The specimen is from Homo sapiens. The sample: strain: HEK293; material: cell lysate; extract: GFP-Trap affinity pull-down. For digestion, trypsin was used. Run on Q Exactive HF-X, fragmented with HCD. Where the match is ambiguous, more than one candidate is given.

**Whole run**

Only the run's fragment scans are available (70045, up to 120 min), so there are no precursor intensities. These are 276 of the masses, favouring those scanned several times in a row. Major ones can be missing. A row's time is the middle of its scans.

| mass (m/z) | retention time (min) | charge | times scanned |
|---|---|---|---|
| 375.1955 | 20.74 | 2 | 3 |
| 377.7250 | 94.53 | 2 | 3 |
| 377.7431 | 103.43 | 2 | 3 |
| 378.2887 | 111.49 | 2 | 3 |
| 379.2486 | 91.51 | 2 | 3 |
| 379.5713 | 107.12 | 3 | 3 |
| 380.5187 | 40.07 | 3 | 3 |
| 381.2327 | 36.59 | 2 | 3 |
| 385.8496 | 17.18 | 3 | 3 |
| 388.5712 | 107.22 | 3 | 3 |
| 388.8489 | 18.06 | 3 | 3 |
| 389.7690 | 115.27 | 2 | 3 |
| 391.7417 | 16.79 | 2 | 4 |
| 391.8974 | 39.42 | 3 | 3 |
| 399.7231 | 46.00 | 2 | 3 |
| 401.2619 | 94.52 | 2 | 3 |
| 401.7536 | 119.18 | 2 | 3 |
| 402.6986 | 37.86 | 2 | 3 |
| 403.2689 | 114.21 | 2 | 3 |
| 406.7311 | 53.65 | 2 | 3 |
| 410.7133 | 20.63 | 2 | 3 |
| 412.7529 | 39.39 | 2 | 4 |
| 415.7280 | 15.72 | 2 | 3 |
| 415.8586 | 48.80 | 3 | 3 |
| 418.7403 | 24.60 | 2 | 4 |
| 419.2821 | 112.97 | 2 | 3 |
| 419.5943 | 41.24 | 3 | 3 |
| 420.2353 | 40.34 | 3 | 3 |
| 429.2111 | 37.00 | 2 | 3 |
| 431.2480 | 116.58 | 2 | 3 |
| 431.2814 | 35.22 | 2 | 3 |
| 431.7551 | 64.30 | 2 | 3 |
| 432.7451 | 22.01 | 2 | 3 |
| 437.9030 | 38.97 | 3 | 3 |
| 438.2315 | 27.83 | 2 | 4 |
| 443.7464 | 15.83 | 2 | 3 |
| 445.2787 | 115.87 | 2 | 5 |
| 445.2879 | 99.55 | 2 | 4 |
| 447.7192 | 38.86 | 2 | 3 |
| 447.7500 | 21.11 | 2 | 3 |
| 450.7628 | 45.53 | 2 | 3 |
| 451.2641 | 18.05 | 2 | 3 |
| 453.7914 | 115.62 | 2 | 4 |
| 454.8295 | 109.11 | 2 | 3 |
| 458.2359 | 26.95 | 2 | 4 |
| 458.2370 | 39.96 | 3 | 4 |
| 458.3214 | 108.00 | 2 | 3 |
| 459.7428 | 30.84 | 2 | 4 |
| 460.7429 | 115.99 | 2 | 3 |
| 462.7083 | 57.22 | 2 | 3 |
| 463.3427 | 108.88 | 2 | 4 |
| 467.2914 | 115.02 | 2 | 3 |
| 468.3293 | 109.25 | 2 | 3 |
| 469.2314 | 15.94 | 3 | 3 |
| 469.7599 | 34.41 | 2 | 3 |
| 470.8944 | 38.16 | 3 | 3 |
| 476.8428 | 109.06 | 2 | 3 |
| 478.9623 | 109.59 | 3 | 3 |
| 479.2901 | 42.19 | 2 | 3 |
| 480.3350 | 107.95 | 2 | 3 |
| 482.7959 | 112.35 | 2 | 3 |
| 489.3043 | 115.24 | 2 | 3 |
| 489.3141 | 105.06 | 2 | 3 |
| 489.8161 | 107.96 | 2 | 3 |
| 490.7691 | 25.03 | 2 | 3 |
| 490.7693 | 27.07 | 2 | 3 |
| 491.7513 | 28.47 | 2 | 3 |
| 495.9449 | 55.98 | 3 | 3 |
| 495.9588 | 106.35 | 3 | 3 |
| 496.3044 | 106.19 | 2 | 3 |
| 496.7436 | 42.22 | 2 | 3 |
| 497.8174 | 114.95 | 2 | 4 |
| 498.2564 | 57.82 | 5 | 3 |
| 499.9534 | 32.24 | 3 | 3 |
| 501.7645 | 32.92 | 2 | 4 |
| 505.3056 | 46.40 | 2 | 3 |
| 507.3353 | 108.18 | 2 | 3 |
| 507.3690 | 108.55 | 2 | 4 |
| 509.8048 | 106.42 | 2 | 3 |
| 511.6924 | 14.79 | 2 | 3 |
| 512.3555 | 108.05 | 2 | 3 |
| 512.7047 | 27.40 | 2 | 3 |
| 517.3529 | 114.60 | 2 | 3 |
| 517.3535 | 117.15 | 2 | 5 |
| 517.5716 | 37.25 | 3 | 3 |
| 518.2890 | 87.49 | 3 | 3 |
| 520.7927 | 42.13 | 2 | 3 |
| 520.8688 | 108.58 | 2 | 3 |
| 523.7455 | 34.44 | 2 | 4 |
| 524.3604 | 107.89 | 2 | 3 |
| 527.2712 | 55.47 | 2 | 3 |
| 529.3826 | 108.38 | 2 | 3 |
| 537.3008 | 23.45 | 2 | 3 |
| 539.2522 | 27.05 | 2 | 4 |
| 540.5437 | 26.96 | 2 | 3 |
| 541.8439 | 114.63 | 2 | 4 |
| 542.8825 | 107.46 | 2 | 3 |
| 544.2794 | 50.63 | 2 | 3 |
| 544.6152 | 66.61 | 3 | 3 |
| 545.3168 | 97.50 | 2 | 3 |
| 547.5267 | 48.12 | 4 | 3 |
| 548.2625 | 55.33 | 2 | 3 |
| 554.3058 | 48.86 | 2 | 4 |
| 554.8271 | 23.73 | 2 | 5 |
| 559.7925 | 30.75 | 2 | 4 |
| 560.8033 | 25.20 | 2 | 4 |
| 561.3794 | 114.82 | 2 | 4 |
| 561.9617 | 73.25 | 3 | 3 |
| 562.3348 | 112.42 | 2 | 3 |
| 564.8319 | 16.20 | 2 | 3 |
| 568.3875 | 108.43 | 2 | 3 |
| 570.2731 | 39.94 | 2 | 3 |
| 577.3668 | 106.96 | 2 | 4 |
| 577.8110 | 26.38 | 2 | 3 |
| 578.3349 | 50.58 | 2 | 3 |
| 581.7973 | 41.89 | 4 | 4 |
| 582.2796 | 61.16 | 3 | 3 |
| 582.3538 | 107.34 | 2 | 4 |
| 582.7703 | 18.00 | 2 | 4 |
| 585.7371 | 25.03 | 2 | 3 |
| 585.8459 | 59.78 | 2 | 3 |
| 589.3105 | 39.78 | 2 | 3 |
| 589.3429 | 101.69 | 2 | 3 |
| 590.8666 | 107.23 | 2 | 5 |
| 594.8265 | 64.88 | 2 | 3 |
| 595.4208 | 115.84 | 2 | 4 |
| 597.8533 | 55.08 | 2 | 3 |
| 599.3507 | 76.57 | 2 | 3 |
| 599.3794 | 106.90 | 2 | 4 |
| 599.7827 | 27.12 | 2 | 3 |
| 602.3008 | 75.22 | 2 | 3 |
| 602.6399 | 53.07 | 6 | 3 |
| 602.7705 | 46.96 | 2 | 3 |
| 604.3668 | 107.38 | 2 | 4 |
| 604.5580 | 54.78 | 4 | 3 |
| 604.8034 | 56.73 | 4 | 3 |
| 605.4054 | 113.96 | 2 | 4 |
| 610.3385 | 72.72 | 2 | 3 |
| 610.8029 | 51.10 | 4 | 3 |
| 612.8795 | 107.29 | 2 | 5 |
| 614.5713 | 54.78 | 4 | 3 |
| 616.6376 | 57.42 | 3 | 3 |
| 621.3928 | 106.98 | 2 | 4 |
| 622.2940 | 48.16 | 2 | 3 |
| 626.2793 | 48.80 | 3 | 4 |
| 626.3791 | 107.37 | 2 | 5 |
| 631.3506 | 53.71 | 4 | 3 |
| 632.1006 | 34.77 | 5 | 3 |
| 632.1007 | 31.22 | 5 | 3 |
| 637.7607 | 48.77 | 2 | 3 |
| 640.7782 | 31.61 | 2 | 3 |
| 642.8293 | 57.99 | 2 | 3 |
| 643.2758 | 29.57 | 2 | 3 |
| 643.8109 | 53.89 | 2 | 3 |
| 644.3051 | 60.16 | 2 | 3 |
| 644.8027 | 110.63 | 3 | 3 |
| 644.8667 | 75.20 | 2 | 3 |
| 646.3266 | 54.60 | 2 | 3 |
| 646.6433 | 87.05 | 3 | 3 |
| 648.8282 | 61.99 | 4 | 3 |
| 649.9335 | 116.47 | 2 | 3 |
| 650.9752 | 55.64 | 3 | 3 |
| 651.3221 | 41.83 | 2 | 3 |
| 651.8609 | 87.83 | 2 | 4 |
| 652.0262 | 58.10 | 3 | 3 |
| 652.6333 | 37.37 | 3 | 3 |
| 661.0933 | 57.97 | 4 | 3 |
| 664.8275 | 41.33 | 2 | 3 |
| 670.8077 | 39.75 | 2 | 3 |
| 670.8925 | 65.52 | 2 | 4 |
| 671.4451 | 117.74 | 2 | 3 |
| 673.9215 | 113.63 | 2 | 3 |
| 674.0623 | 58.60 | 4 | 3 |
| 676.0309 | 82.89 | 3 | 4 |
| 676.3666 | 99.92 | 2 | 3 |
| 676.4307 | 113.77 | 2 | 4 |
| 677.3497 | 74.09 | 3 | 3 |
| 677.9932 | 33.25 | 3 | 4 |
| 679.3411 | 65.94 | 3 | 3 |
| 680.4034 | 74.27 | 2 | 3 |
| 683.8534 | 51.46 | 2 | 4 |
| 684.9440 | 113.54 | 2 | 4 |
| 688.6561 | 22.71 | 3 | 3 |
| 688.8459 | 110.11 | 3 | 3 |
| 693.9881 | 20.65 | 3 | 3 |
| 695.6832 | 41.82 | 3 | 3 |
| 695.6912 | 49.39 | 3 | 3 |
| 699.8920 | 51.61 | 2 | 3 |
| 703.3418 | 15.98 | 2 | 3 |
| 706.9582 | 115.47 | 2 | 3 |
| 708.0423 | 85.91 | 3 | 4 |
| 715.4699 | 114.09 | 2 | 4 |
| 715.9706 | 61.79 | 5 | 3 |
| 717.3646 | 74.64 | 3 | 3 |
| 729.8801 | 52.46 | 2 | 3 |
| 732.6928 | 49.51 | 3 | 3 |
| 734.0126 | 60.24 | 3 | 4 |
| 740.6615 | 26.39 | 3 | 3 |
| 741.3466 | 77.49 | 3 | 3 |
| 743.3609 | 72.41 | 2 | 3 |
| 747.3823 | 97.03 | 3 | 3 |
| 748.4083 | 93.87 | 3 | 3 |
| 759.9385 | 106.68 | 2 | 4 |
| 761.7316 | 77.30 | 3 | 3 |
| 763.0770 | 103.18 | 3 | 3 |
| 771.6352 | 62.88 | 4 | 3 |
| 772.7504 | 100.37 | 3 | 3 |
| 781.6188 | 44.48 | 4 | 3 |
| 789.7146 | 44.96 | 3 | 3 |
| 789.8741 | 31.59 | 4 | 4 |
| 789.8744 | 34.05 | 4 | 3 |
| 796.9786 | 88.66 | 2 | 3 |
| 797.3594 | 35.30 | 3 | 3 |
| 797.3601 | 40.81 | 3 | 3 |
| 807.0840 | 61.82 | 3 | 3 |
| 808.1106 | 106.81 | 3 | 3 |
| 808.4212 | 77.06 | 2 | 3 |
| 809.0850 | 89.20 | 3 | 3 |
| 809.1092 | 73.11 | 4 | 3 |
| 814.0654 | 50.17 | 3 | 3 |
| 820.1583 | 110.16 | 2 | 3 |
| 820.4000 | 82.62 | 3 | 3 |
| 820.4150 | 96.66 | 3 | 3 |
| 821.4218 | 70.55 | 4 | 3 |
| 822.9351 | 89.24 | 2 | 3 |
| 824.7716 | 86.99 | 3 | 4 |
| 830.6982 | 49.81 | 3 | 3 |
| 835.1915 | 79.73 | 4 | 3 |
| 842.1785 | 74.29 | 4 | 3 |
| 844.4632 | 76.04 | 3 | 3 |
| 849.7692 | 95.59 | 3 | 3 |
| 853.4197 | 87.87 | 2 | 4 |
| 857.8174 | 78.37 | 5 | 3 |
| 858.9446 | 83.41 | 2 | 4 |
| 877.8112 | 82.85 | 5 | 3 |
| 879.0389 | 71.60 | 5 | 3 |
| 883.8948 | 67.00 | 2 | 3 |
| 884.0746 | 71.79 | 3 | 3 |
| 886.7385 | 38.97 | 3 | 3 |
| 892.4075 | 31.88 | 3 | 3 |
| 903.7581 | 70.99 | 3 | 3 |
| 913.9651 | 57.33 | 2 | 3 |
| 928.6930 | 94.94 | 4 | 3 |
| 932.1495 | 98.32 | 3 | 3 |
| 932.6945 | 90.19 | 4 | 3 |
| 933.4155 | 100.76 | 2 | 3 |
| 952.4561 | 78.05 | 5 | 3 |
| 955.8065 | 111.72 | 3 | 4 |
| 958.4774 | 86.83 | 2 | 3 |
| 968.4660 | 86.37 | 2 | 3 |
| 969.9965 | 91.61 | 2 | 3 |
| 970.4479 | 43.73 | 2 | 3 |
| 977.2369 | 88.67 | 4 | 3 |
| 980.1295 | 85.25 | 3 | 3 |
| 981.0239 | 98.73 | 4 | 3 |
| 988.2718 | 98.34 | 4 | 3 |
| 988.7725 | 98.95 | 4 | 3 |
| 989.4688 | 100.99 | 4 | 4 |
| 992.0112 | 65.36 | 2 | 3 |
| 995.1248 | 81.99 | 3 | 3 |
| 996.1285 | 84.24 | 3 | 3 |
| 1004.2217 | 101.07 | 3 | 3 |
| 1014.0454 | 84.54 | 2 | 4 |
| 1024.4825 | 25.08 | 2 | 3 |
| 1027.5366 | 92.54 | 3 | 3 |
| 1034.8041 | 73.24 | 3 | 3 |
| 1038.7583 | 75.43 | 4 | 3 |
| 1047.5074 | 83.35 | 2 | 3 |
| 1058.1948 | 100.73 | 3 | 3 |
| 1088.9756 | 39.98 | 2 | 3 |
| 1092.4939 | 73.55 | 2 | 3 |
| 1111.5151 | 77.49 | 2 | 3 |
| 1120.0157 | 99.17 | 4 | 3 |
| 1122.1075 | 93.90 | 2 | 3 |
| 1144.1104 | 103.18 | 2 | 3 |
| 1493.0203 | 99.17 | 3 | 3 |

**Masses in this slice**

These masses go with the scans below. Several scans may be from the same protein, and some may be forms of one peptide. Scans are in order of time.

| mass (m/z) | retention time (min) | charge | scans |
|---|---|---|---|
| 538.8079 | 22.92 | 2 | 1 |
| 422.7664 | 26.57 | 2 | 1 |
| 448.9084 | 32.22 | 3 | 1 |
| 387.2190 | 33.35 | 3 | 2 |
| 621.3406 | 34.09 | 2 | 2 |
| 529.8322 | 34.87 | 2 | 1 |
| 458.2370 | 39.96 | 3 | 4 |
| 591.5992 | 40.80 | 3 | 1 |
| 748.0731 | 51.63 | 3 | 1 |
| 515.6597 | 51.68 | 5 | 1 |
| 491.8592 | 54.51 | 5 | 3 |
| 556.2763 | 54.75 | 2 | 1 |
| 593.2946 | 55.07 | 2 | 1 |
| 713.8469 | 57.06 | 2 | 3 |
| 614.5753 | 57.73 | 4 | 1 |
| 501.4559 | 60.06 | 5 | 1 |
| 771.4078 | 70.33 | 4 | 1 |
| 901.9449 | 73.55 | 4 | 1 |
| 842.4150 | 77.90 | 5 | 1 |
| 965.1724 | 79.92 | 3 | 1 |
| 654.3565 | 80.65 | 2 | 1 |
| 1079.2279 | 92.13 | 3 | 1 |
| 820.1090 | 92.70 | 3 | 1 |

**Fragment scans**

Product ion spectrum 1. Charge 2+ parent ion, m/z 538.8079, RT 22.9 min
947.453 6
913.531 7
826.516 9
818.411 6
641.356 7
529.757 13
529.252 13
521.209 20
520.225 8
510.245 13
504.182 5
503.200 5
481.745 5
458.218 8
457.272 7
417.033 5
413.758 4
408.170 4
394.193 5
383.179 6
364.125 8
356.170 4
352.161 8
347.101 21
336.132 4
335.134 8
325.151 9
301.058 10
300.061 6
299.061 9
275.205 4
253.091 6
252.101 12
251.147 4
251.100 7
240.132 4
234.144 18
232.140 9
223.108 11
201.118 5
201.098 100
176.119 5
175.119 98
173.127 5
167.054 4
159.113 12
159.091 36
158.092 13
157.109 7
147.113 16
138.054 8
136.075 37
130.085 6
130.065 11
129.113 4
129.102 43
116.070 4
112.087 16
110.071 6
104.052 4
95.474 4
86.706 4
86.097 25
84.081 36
Candidate: YSGGPQIVKK
Confidence: 90%
Not ruled out: none
Protein: Serine/threonine-protein phosphatase 2A 56 kDa regulatory subunit delta isoform (PPP2R5D, Q14738)
Assignments: 147.11 y1; 275.21 y2; 826.52 y8; 413.76 y8²⁺; 913.53 y9; 457.27 y9²⁺; 251.10 b2; 129.10 y1-H2O; 130.09 y1-NH3; 223.11 a2; 84.08 Imm-K-NH3; 86.10 Imm-L/I; 136.08 Imm-Y

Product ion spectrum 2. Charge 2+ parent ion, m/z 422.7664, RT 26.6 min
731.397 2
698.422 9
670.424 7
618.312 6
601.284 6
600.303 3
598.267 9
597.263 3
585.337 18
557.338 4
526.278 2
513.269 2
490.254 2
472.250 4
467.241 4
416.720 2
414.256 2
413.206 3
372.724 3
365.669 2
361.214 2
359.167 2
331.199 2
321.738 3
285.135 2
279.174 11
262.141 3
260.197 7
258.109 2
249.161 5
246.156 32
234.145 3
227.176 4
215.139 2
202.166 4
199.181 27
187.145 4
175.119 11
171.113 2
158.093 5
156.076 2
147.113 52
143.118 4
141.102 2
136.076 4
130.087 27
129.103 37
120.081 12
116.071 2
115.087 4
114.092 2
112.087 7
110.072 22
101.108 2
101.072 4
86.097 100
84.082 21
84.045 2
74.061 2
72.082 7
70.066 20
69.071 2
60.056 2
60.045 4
Candidate: SDRLLIK
Confidence: 95%
Not ruled out: none
Protein: Dihydropyrimidinase-related protein 3 (DPYSL3, Q14195) (or a close relative)
Assignments: 147.11 y1; 260.20 y2; 321.74 y5²⁺; 359.17 b3; 472.25 b4; 585.34 b5; 698.42 b6; 129.10 y1-H2O; 130.09 y1-NH3; 60.05 a1; 557.34 a5; 670.42 a6; 414.26 precursor-NH3²⁺; 199.18 internal LL-CO; 227.18 internal LL; 84.08 Imm-K-NH3; 86.10 Imm-L/I; 101.11 Imm-K; 112.09 Imm-R-NH3

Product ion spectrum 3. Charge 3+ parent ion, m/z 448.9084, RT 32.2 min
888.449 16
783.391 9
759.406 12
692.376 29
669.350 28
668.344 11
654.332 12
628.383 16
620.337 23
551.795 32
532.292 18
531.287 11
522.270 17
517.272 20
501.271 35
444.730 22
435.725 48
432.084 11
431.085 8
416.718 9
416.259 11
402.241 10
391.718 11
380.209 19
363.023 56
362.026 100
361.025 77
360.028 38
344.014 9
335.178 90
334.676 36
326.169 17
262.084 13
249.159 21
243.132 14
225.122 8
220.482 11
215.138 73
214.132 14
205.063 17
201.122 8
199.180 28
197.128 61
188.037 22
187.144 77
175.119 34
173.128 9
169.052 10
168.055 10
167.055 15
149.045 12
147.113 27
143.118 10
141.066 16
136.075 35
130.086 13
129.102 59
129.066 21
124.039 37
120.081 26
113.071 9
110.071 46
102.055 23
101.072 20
Candidate: EITLENKDNIR
Confidence: 99%
Not ruled out: none
Protein: Ubiquitin-like-conjugating enzyme ATG3 (ATG3, Q9NT62)
Assignments: 175.12 y1; 402.24 y3; 517.27 y4; 759.41 y6; 380.21 y6²⁺; 888.45 y7; 444.73 y7²⁺; 501.27 y8²⁺; 551.80 y9²⁺; 243.13 b2; 435.73 y7-H2O²⁺; 225.12 b2-H2O; 326.17 b3-H2O; 102.06 a1; 215.14 a2

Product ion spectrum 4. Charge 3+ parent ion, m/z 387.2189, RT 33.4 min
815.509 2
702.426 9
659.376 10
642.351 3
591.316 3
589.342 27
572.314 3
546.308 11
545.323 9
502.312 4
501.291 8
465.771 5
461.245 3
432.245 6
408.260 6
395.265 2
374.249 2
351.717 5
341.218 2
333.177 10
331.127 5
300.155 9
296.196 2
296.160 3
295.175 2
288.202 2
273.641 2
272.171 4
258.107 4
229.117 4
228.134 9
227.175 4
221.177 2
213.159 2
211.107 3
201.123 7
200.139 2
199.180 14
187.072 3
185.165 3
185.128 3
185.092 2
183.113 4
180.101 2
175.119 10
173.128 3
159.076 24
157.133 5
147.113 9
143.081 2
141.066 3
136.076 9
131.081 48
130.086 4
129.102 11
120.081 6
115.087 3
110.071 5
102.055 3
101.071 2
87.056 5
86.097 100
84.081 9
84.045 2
Candidate: SAADLISQARK
Confidence: 99%
Not ruled out: none
Protein: Dihydropyrimidinase-related protein 3 (DPYSL3, Q14195)
Assignments: 147.11 y1; 374.25 y3; 502.31 y4; 589.34 y5; 295.18 y5²⁺; 702.43 y6; 351.72 y6²⁺; 815.51 y7; 408.26 y7²⁺; 465.77 y8²⁺; 501.29 y9²⁺; 159.08 b2; 129.10 y1-H2O; 130.09 y1-NH3; 572.31 y5-NH3; 141.07 b2-H2O; 131.08 a2; 115.09 internal AA-CO; 143.08 internal AA; 173.13 internal IS-CO; 183.11 internal IS-H2O; 187.07 internal AD; 199.18 internal LI-CO; 201.12 internal IS; 227.18 internal LI; 229.12 internal DL; 258.11 internal AAD; 300.16 internal ADL; 84.05 Imm-Q-NH3; 84.08 Imm-K-NH3; 86.10 Imm-L/I; 101.07 Imm-Q
Further peaks fit a co-eluting peptide: LNLVGEK [z=2] - 228.13 b2; 333.18 y3; 341.22 b3; 432.25 y4; 659.38 y6

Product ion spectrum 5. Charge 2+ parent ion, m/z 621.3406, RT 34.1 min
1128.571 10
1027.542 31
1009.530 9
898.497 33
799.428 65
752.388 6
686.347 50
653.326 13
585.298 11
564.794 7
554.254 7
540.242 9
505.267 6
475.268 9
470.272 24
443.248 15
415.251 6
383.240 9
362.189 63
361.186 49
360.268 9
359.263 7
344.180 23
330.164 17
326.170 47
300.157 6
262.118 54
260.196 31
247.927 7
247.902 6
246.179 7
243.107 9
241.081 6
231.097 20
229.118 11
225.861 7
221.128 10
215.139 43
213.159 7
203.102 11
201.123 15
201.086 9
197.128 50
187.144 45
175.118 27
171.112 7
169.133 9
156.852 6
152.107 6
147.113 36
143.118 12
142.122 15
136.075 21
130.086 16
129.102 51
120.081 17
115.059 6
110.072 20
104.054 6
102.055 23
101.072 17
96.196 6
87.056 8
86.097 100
Candidate: LTEVLTDSHVK
Confidence: 99%
Not ruled out: none
Protein: Stalled ribosome sensor GCN1 (GCN1, Q92616)
Assignments: 147.11 y1; 246.18 y2; 383.24 y3; 470.27 y4; 585.30 y5; 686.35 y6; 799.43 y7; 898.50 y8; 1027.54 y9; 1128.57 y10; 564.79 y10²⁺; 215.14 b2; 344.18 b3; 443.25 b4; 129.10 y1-H2O; 130.09 y1-NH3; 1009.53 y9-H2O; 505.27 y9-H2O²⁺; 197.13 b2-H2O; 326.17 b3-H2O; 187.14 a2; 415.25 a4; 201.12 internal EV-CO; 203.10 internal TE-CO; 213.16 internal VL; 229.12 internal EV; 231.10 internal TE; 330.16 internal TEV; 86.10 Imm-L/I; 102.06 Imm-E; 110.07 Imm-H

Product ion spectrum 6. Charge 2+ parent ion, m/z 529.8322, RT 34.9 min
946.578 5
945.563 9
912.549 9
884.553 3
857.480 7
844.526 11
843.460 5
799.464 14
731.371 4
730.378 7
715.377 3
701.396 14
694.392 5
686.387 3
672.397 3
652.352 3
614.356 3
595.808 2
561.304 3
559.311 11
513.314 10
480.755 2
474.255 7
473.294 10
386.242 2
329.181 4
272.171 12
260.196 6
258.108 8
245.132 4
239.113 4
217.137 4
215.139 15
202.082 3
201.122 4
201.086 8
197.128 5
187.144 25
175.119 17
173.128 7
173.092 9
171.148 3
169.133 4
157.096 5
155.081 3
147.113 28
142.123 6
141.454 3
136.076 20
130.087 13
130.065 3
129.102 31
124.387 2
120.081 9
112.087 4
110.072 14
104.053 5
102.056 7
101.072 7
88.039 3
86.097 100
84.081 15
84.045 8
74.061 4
Relative to scan 2, the neutral mass is about 214.13 Da heavier. The peaks in common include scan 2's y1 and y2. Shifted by that mass: that scan's b4 to 686.39 (b6 here), b5 to 799.46 (b7 here), b6 to 912.55 (b8 here).
Candidate: ITSDRLLIK
Confidence: 95%
Not ruled out: none
Protein: Dihydropyrimidinase-related protein 3 (DPYSL3, Q14195) (or a close relative)
Assignments: 147.11 y1; 260.20 y2; 844.53 y7; 945.56 y8; 473.29 y8²⁺; 215.14 b2; 686.39 b6; 799.46 b7; 912.55 b8; 129.10 y1-H2O; 130.09 y1-NH3; 197.13 b2-H2O; 187.14 a2; 884.55 a8; 74.06 Imm-T; 84.08 Imm-K-NH3; 86.10 Imm-L/I; 88.04 Imm-D; 112.09 Imm-R-NH3

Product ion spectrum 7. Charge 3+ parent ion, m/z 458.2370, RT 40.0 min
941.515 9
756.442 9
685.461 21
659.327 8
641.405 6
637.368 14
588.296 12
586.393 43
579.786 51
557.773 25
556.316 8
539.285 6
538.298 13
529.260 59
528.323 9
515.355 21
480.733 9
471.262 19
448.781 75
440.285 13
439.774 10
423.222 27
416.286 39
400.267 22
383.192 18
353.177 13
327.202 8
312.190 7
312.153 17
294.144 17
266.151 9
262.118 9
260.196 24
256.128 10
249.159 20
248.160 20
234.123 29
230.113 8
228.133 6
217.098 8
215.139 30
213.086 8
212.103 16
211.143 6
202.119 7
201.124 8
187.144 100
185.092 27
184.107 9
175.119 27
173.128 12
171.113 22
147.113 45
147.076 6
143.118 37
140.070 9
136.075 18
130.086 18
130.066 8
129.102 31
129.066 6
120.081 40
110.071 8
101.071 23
Candidate: TLTPDQWARER
Confidence: 99%
Not ruled out: none
Protein: BolA-like protein 2 (BOLA2, Q9H3K6)
Assignments: 175.12 y1; 266.15 y4²⁺; 423.22 y6²⁺; 480.73 y7²⁺; 529.26 y8²⁺; 353.18 y8³⁺; 579.79 y9²⁺; 215.14 b2; 187.14 a2; 312.19 internal LTP; 101.07 Imm-Q

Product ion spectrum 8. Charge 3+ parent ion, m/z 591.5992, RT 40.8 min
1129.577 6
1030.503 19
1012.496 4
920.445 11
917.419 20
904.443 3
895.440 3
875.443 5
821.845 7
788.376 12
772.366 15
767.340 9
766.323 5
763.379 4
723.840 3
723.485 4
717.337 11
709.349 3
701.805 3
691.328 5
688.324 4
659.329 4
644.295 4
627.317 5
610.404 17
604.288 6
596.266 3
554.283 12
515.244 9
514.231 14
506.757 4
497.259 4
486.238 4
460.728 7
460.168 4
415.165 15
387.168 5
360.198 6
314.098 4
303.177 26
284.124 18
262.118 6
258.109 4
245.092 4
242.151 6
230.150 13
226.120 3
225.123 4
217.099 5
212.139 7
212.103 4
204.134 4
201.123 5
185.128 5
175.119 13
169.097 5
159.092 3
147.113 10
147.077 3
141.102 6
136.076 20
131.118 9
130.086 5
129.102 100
Candidate: IQEDYNDKYWDQR
Confidence: 99%
Not ruled out: none
Protein: Gamma-tubulin complex component 2 (TUBGCP2, Q9BSJ2)
Assignments: 175.12 y1; 303.18 y2; 604.29 y4; 767.34 y5; 895.44 y6; 644.30 y9²⁺; 701.81 y10²⁺; 766.32 y11²⁺; 242.15 b2; 821.85 y12-NH3²⁺; 225.12 b2-NH3; 136.08 Imm-Y; 159.09 Imm-W
Further peaks fit a co-eluting peptide: TKPADMVIEAYGHGQR [z=3] - 230.15 b2; 360.20 y3; 497.26 y4; 554.28 y5; 788.38 y7; 917.42 y8; 1030.50 y9; 1129.58 y10

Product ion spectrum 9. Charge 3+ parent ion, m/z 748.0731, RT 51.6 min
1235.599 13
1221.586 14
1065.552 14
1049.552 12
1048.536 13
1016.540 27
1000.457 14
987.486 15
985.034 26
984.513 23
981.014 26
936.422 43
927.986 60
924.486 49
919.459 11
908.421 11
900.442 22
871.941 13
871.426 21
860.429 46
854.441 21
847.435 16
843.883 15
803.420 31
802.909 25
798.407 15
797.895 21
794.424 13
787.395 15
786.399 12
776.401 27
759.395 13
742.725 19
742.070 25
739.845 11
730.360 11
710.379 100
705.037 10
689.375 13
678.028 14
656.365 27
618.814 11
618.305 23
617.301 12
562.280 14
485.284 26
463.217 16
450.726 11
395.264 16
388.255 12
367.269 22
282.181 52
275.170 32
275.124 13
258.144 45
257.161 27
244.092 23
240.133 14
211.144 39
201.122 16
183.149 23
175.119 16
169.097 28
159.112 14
Candidate: LPALKDSPTQEREELFIQK
Confidence: 99%
Not ruled out: none
Protein: Serine/threonine-protein phosphatase 2A 56 kDa regulatory subunit delta isoform (PPP2R5D, Q14738)
Assignments: 275.17 y2; 388.26 y3; 759.40 y12²⁺; 802.91 y13²⁺; 860.43 y14²⁺; 924.49 y15²⁺; 981.01 y16²⁺; 1016.54 y17²⁺; 678.03 y17³⁺; 710.38 y18³⁺; 211.14 b2; 282.18 b3; 395.26 b4; 797.90 b14²⁺; 854.44 b15²⁺; 927.99 b16²⁺; 984.51 b17²⁺; 1048.54 b18²⁺; 257.16 y2-H2O; 258.14 y2-NH3; 919.46 b16-NH3²⁺; 183.15 a2; 367.27 a4; 742.07 precursor-H2O³⁺; 169.10 internal PA

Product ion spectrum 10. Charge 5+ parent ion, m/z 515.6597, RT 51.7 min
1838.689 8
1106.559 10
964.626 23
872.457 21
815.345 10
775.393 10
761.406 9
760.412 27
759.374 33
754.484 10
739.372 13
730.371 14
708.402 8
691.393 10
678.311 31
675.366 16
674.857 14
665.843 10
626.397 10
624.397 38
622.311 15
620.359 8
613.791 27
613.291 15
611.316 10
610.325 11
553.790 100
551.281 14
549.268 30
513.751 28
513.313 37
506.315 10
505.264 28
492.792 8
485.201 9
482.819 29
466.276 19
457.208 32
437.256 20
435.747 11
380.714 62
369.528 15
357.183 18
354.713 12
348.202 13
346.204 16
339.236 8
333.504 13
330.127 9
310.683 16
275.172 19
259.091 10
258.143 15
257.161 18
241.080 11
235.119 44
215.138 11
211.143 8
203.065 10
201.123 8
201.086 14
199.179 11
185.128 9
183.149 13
Candidate: HRLVNAC[+119.0041]LAEELPHIHAFEQK
Confidence: 90%
Not ruled out: none
Protein: BolA-like protein 2 (BOLA2, Q9H3K6)
Assignments: 275.17 y2; 551.28 y4; 622.31 y5; 759.37 y6; 872.46 y7; 505.26 y8²⁺; 1106.56 y9; 553.79 y9²⁺; 369.53 y9³⁺; 610.33 y10²⁺; 674.86 y11²⁺; 739.37 y12²⁺; 506.32 b4; 620.36 b5; 310.68 b5²⁺; 691.39 b6; 346.20 b6²⁺; 457.21 b7²⁺; 513.75 b8²⁺; 549.27 b9²⁺; 613.79 b10²⁺; 678.31 b11²⁺; 257.16 y2-H2O; 258.14 y2-NH3; 665.84 y11-H2O²⁺; 730.37 y12-H2O²⁺; 183.15 internal LP-CO; 185.13 internal LA; 201.09 internal AE; 211.14 internal LP; 235.12 internal PH; 241.08 internal EE-H2O; 259.09 internal EE; 330.13 internal AEE; 348.20 internal LPH

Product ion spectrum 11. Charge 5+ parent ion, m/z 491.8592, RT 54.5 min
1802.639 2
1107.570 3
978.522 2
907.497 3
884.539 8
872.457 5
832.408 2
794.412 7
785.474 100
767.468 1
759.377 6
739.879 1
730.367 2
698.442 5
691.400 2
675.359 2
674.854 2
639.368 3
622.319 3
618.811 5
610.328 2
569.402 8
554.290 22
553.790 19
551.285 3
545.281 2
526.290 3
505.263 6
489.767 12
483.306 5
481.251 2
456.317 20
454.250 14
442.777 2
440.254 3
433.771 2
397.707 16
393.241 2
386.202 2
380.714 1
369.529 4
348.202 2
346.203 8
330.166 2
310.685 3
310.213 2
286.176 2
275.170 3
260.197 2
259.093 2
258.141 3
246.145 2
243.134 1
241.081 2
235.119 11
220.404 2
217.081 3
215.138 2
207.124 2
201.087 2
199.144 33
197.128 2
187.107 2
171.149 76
Relative to scan 10, the neutral mass is about 119.00 Da lighter. The peaks in common include that scan's y5, y6, y7, y8²⁺, y9²⁺, y9³⁺, y10²⁺ and y11²⁺. Moved by the same mass, divided by the ion's charge: scan 10's b7²⁺ to 397.71, b8²⁺ to 454.25, b9²⁺ to 489.77, b10²⁺ to 554.29, b11²⁺ to 618.81.
Candidate: HRLVNACLAEELPHIHAFEQK
Confidence: 99%
Not ruled out: none
Protein: BolA-like protein 2 (BOLA2, Q9H3K6)
Assignments: 275.17 y2; 551.29 y4; 622.32 y5; 759.38 y6; 872.46 y7; 505.26 y8²⁺; 553.79 y9²⁺; 369.53 y9³⁺; 610.33 y10²⁺; 674.85 y11²⁺; 310.69 b5²⁺; 691.40 b6; 346.20 b6²⁺; 794.41 b7; 397.71 b7²⁺; 907.50 b8; 454.25 b8²⁺; 978.52 b9; 489.77 b9²⁺; 1107.57 b10; 554.29 b10²⁺; 618.81 b11²⁺; 675.36 b12²⁺; 258.14 y2-NH3; 386.20 y3-H2O; 730.37 y12-H2O²⁺; 481.25 b9-NH3²⁺; 545.28 b10-H2O²⁺; 348.20 internal LPH; 483.31 internal RLVN

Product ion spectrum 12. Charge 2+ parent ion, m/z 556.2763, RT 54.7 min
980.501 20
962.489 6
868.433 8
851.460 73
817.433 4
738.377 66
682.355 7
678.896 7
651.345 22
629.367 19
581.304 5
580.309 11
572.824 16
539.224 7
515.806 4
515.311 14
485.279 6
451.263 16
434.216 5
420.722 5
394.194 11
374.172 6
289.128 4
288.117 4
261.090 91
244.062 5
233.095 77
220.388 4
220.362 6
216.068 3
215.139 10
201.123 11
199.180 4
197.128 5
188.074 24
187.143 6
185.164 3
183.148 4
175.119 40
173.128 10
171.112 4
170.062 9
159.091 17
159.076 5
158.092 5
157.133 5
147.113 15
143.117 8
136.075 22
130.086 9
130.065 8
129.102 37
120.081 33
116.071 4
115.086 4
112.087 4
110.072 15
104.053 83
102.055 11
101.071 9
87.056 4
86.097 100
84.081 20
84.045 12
Candidate: MELSAEYLR
Confidence: 99%
Not ruled out: none
Protein: BolA-like protein 2 (BOLA2, Q9H3K6)
Assignments: 175.12 y1; 451.26 y3; 580.31 y4; 651.35 y5; 738.38 y6; 851.46 y7; 980.50 y8; 261.09 b2; 374.17 b3; 158.09 y1-NH3; 962.49 y8-H2O; 233.10 a2; 159.08 internal SA; 173.13 internal LS-CO; 201.12 internal LS; 288.12 internal SAE; 84.05 Imm-E-H2O; 86.10 Imm-L/I; 102.06 Imm-E; 104.05 Imm-M; 112.09 Imm-R-NH3; 136.08 Imm-Y

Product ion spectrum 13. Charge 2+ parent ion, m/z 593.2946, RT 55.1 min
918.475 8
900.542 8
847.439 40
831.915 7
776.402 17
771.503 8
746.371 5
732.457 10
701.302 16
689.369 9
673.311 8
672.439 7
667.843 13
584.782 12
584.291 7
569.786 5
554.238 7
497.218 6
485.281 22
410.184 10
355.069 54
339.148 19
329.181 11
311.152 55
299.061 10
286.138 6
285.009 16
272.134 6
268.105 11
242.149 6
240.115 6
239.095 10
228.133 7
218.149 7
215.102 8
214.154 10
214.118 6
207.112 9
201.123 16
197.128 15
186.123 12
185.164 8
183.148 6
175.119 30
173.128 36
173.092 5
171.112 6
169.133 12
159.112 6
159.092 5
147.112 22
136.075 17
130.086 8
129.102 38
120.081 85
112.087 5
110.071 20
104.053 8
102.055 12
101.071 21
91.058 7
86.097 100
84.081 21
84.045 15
Candidate: unknown

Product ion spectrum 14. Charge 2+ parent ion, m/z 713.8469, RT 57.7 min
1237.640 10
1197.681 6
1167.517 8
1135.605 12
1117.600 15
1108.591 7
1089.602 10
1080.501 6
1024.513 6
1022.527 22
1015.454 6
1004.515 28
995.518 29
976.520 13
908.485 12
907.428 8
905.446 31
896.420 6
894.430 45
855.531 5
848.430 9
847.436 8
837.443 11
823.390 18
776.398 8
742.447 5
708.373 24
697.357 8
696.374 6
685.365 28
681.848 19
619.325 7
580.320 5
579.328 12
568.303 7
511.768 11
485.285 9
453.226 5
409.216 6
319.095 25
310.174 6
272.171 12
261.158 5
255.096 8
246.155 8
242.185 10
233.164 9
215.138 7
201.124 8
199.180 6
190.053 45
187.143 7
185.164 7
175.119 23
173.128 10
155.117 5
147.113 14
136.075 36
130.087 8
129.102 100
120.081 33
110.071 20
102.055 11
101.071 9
Candidate: [+42.0106]-M[+15.9949]ELSAEYLREK
Confidence: 99%
Not ruled out: none
Protein: BolA-like protein 2 (BOLA2, Q9H3K6)
Assignments: 147.11 y1; 837.44 y6; 908.49 y7; 995.52 y8; 1108.59 y9; 1237.64 y10; 619.33 y10²⁺; 190.05 b1; 319.10 b2; 129.10 y1-H2O; 130.09 y1-NH3; 255.10 b2-CH4SO; 681.85 precursor-CH4SO²⁺; 102.06 Imm-E; 136.08 Imm-Y

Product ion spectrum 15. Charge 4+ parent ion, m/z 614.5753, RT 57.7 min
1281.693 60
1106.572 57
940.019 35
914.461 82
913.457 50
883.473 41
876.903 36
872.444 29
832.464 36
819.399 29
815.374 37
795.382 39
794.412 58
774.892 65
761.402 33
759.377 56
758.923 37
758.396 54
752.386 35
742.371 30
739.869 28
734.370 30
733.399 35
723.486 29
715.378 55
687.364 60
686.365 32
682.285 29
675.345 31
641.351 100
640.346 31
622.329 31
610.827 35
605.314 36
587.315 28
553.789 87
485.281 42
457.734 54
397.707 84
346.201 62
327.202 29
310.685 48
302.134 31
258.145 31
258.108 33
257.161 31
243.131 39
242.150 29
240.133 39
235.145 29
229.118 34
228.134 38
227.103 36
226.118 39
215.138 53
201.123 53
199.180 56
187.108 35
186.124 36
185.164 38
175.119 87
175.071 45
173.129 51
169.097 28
Same neutral mass as scan 11, in a different charge state, but 3 min later. Recurring here: that scan's b5²⁺, b6²⁺, b7, b7²⁺, b12²⁺, y6 and y9²⁺.
Candidate: HRLVNACLAEELPHIHAFEQK
Confidence: 90%
Not ruled out: none
Protein: BolA-like protein 2 (BOLA2, Q9H3K6)
Assignments: 759.38 y6; 1106.57 y9; 553.79 y9²⁺; 774.89 y13²⁺; 310.69 b5²⁺; 346.20 b6²⁺; 794.41 b7; 397.71 b7²⁺; 675.35 b12²⁺; 257.16 y2-H2O; 258.15 y2-NH3; 327.20 internal LVN

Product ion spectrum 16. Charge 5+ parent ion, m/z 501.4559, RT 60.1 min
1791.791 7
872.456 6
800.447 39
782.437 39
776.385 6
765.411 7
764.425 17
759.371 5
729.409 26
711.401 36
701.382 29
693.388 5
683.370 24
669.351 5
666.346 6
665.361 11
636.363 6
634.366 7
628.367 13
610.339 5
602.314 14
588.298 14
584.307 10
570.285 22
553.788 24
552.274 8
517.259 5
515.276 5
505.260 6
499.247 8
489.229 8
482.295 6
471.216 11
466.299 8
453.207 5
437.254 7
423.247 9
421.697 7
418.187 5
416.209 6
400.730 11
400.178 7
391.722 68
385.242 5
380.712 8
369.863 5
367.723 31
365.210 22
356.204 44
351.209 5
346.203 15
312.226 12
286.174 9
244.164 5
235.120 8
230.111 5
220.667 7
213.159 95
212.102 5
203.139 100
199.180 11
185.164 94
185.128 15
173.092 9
Candidate: HRLVNAC[+47.9847]LAEELPHIHAFEQK
Confidence: 40%
Not ruled out: none
Protein: BolA-like protein 2 (BOLA2, Q9H3K6), if the peptide is right
Assignments: 759.37 y6; 872.46 y7; 505.26 y8²⁺; 553.79 y9²⁺; 346.20 b6²⁺; 421.70 b7²⁺

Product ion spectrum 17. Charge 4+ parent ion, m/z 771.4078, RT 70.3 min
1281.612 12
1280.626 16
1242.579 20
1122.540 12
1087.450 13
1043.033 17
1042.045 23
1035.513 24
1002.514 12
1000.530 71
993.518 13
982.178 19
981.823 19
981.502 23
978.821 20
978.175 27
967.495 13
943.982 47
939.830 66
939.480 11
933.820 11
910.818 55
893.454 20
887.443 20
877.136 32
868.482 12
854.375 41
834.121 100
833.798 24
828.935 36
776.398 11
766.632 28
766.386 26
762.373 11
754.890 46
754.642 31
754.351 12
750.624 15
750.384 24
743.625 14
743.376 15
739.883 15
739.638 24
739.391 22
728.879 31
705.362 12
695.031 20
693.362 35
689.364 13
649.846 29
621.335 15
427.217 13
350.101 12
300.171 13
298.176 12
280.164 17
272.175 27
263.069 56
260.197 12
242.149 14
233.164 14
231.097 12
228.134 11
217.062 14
Candidate: GLGSELKDSIPVTELSASGPFESHDLLRK
Confidence: 90%
Not ruled out: none
Protein: Proteasome maturation protein (POMP, Q9Y244)
Assignments: 621.34 y10²⁺; 649.85 y11²⁺; 693.36 y12²⁺; 728.88 y13²⁺; 828.94 y15²⁺; 893.45 y16²⁺; 943.98 y17²⁺; 993.52 y18²⁺; 1042.05 y19²⁺; 695.03 y19³⁺; 228.13 b3; 887.44 b9; 1000.53 b10; 705.36 b14-NH3²⁺; 280.16 internal SIP-H2O; 298.18 internal SIP; 427.22 internal PVTE

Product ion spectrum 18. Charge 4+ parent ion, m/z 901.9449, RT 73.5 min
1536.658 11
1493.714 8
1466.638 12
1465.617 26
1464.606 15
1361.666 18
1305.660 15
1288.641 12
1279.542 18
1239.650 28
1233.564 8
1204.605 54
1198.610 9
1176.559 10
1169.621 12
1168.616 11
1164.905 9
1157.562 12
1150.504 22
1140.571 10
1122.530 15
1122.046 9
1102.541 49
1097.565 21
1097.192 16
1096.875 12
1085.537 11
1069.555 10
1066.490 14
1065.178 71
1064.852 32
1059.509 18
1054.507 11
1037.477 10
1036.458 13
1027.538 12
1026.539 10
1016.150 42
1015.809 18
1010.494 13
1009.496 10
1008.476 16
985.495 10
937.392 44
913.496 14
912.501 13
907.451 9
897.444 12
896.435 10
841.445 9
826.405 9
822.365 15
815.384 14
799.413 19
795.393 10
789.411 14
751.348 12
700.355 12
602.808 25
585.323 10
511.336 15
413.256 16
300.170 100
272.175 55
Candidate: LWLFGYDEQRQPLTVEHMYEDISQDHVKK
Confidence: 90%
Not ruled out: none
Protein: Ubiquitin-like-conjugating enzyme ATG3 (ATG3, Q9NT62)
Assignments: 511.34 y4; 841.45 y7; 1069.56 y9; 1198.61 y10; 1361.67 y11; 815.38 y13²⁺; 1015.81 y25³⁺; 1064.85 y26³⁺; 1102.54 y27³⁺; 300.17 b2; 413.26 b3; 1122.53 b18²⁺; 1140.57 y19-NH3²⁺; 272.18 a2; 897.44 precursor-H2O⁴⁺; 1016.15 y25³⁺ 13C; 1065.18 y26³⁺ 13C
Further peaks fit a co-eluting peptide: LKEVDDVLGGAAAWENVDSTAESCPK [z=3] - 585.32 b5; 799.41 b7; 822.37 y8; 912.50 b8; 937.39 y9; 1026.54 b10; 1036.46 y10; 1150.50 y11; 1168.62 b12; 1239.65 b13; 1279.54 y12; 1465.62 y13; 1536.66 y14

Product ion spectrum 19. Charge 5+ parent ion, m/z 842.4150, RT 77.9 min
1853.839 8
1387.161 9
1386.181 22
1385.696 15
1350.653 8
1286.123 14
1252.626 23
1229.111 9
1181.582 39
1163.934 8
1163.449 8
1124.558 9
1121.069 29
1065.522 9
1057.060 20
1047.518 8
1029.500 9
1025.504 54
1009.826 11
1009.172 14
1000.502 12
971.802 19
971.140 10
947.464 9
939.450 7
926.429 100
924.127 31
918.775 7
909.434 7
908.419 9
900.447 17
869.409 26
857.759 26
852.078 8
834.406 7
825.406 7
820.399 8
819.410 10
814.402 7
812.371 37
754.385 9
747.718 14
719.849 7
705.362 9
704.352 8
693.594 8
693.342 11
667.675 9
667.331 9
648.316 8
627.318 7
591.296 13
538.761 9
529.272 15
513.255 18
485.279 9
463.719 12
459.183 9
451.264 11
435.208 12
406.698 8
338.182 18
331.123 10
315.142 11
Candidate: LSHILEMDHFALVVHEQIQSQDQAWAGVVGGPADHSTGK
Confidence: 99%
Not ruled out: none
Protein: Isoform 2 of Cystathionine beta-synthase (CBS, P35520-2)
Assignments: 529.27 y5; 406.70 y8²⁺; 869.41 y9; 435.21 y9²⁺; 926.43 y10; 463.72 y10²⁺; 1025.50 y11; 513.26 y11²⁺; 1124.56 y12; 1181.58 y13; 591.30 y13²⁺; 1252.63 y14; 719.85 y15²⁺; 819.41 y17²⁺; 338.18 b3; 451.26 b4; 939.45 b8; 538.76 b9²⁺; 704.35 b12²⁺; 1000.50 b17²⁺; 667.33 b17³⁺; 1057.06 b18²⁺; 1121.07 b19²⁺; 747.72 b19³⁺; 1286.12 b22²⁺; 857.76 b22³⁺; 900.45 b23³⁺; 1385.70 b24²⁺; 924.13 b24³⁺; 1009.83 b26³⁺; 908.42 y10-H2O; 315.14 internal WAG; 331.12 internal SQD; 459.18 internal QSQD

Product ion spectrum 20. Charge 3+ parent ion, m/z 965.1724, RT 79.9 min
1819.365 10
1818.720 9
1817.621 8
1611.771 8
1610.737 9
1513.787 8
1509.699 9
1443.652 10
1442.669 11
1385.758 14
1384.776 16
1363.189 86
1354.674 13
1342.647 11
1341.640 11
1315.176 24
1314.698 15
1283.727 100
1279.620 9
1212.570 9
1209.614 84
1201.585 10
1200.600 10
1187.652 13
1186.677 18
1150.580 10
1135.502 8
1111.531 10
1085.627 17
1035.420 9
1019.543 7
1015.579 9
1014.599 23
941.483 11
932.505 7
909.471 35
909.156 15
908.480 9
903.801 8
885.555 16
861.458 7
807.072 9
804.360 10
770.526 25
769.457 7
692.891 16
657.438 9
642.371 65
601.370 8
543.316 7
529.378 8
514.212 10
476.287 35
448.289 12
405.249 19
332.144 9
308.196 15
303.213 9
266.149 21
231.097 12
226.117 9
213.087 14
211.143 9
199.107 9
Candidate: APPPLPPVYSMETETPTAEDIQLLKR
Confidence: 98%
Not ruled out: none
Protein: Serine/threonine-protein phosphatase 2A 56 kDa regulatory subunit delta isoform (PPP2R5D, Q14738)
Assignments: 303.21 y2; 529.38 y4; 657.44 y5; 770.53 y6; 885.56 y7; 1014.60 y8; 1085.63 y9; 543.32 y9²⁺; 1186.68 y10; 1283.73 y11; 642.37 y11²⁺; 1384.78 y12; 692.89 y12²⁺; 1209.61 y21²⁺; 1314.70 y23²⁺; 1363.19 y24²⁺; 941.48 y25³⁺; 266.15 b3; 476.29 b5; 769.46 b8; 932.51 b9; 1019.54 b10; 1150.58 b11; 1279.62 b12; 1509.70 b14; 1200.60 y21-H2O²⁺; 1354.67 y24-NH3²⁺; 448.29 a5; 199.11 internal TP; 211.14 internal PL; 213.09 internal ET-H2O; 231.10 internal ET; 308.20 internal PPL; 332.14 internal TET; 405.25 internal PPPL; 514.21 internal PTAED; 601.37 internal PPLPPV

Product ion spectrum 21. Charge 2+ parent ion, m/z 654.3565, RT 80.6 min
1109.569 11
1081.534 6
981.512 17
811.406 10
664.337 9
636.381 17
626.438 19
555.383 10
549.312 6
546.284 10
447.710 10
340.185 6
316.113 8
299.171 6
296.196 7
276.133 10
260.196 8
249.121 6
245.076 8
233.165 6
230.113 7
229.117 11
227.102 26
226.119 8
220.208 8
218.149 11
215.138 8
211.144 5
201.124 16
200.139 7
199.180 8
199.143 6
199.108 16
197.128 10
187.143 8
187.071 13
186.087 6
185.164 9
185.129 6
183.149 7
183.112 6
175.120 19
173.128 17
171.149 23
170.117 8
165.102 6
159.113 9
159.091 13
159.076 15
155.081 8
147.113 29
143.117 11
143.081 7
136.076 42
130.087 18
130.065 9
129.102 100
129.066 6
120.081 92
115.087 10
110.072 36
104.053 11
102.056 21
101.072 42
Candidate: VVQGLFDNFLR
Confidence: 99%
Not ruled out: none
Protein: Chromosome transmission fidelity protein 18 homolog (CHTF18, Q8WVB6)
Assignments: 175.12 y1; 549.31 y4; 664.34 y5; 811.41 y6; 981.51 y8; 1109.57 y9; 199.14 b2; 546.28 y9-H2O²⁺; 171.15 a2; 299.17 internal QGL; 101.07 Imm-Q; 120.08 Imm-F

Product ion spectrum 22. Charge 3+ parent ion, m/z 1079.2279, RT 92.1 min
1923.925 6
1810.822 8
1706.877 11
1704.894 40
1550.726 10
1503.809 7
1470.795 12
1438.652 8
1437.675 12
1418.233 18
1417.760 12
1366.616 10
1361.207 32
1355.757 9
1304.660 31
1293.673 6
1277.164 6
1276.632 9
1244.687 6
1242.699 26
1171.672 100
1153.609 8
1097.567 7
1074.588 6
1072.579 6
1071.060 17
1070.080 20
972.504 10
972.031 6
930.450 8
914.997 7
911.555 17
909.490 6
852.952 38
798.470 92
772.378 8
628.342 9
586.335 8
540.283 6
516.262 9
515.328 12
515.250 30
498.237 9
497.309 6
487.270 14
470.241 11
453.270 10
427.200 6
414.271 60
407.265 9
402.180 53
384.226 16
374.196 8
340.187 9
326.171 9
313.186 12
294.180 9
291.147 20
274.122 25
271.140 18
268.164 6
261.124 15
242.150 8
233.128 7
Candidate: MAAQIIGNMYSLTDQKDLAPYLPSVTPGLK
Confidence: 90%
Not ruled out: none
Protein: Stalled ribosome sensor GCN1 (GCN1, Q92616)
Assignments: 414.27 y4; 515.33 y5; 798.47 y8; 911.56 y9; 1171.67 y11; 586.34 y11²⁺; 1242.70 y12; 1470.80 y14; 972.03 y18²⁺; 1153.61 y21²⁺; 1304.66 y24²⁺; 1417.76 y26²⁺; 274.12 b3; 402.18 b4; 628.34 b6; 930.45 b9; 1361.21 b25²⁺; 497.31 y5-H2O; 498.24 b5-NH3; 1276.63 b12-NH3; 233.13 internal PY-CO; 242.15 internal QI; 261.12 internal PY; 268.16 internal PGL; 271.14 internal AAQ; 313.19 internal AQI; 384.23 internal AAQI

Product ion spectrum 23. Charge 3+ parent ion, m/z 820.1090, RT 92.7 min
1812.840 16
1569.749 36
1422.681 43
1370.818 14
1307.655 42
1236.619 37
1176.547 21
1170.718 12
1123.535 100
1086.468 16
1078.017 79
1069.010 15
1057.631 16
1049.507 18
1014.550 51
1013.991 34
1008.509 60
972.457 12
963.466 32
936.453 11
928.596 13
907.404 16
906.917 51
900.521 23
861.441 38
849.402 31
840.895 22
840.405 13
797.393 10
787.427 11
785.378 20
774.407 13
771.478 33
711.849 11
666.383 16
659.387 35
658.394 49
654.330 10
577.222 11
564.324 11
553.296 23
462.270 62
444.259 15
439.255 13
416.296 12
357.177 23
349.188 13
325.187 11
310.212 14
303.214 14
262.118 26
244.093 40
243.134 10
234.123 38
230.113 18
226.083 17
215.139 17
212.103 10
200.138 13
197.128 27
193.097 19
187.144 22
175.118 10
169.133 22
Candidate: NFNAAQDLDVSLLEGDLVGVIKK
Confidence: 60%
Not ruled out: none
Protein: Dynamin-binding protein (DNMBP, Q6XZF7), if the peptide is right
Assignments: 928.60 y9; 1057.63 y10; 1170.72 y11; 1370.82 y13; 262.12 b2; 1569.75 b15-H2O; 234.12 a2

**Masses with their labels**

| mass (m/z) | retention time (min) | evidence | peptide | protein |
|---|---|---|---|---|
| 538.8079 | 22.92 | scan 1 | YSGGPQIVKK | PPP2R5D |
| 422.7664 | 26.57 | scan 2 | SDRLLIK | DPYSL3 (or a close relative) |
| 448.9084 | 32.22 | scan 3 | EITLENKDNIR | ATG3 |
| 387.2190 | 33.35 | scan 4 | SAADLISQARK | DPYSL3 |
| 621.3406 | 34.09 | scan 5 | LTEVLTDSHVK | GCN1 |
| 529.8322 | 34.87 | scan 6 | ITSDRLLIK | DPYSL3 (or a close relative) |
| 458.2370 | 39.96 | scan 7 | TLTPDQWARER | BOLA2 |
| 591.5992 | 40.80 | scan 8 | IQEDYNDKYWDQR | TUBGCP2 |
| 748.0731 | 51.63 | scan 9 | LPALKDSPTQEREELFIQK | PPP2R5D |
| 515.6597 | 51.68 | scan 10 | HRLVNAC[+119.0041]LAEELPHIHAFEQK | BOLA2 |
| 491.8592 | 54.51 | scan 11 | HRLVNACLAEELPHIHAFEQK | BOLA2 |
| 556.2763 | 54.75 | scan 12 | MELSAEYLR | BOLA2 |
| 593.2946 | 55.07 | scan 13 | not assigned | - |
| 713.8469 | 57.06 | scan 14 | [+42.0106]-M[+15.9949]ELSAEYLREK | BOLA2 |
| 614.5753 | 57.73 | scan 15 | HRLVNACLAEELPHIHAFEQK | BOLA2 |
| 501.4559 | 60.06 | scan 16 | HRLVNAC[+47.9847]LAEELPHIHAFEQK (only a guess) | BOLA2, if the peptide is right |
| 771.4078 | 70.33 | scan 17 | GLGSELKDSIPVTELSASGPFESHDLLRK | POMP |
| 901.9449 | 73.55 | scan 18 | LWLFGYDEQRQPLTVEHMYEDISQDHVKK | ATG3 |
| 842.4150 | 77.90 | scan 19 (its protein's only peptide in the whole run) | LSHILEMDHFALVVHEQIQSQDQAWAGVVGGPADHSTGK | CBS (rests on one peptide) |
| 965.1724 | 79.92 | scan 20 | APPPLPPVYSMETETPTAEDIQLLKR | PPP2R5D |
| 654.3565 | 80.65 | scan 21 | VVQGLFDNFLR | CHTF18 |
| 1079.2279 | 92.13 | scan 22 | MAAQIIGNMYSLTDQKDLAPYLPSVTPGLK | GCN1 |
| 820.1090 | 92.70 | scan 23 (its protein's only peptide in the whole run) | NFNAAQDLDVSLLEGDLVGVIKK (uncertain) | DNMBP, if the peptide is right (rests on one peptide) |

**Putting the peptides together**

- Scans 1, 9 and 20: 3 peptides of Serine/threonine-protein phosphatase 2A 56 kDa regulatory subunit delta isoform (PPP2R5D, Q14738). These scans cover residues 74-83, 103-121 and 524-549 of its 602 residues.
- Scans 2, 4 and 6: 3 peptides of Dihydropyrimidinase-related protein 3 (DPYSL3, Q14195). These scans cover residues 12-20 and 259-269 of its 570 residues. 2 of the peptides could also come from a close relative.
- Scans 3 and 18: 2 peptides of Ubiquitin-like-conjugating enzyme ATG3 (ATG3, Q9NT62). These scans cover residues 125-135 and 215-243 of its 314 residues.
- Scans 5 and 22: 2 peptides of Stalled ribosome sensor GCN1 (GCN1, Q92616). These scans cover residues 1543-1553 and 1634-1663 of its 2671 residues.
- Scans 7, 10, 11, 12, 14 and 15: 4 peptides of BolA-like protein 2 (BOLA2, Q9H3K6). These scans cover residues 1-11 and 53-84 of its 86 residues. Scan 16 may belong here too.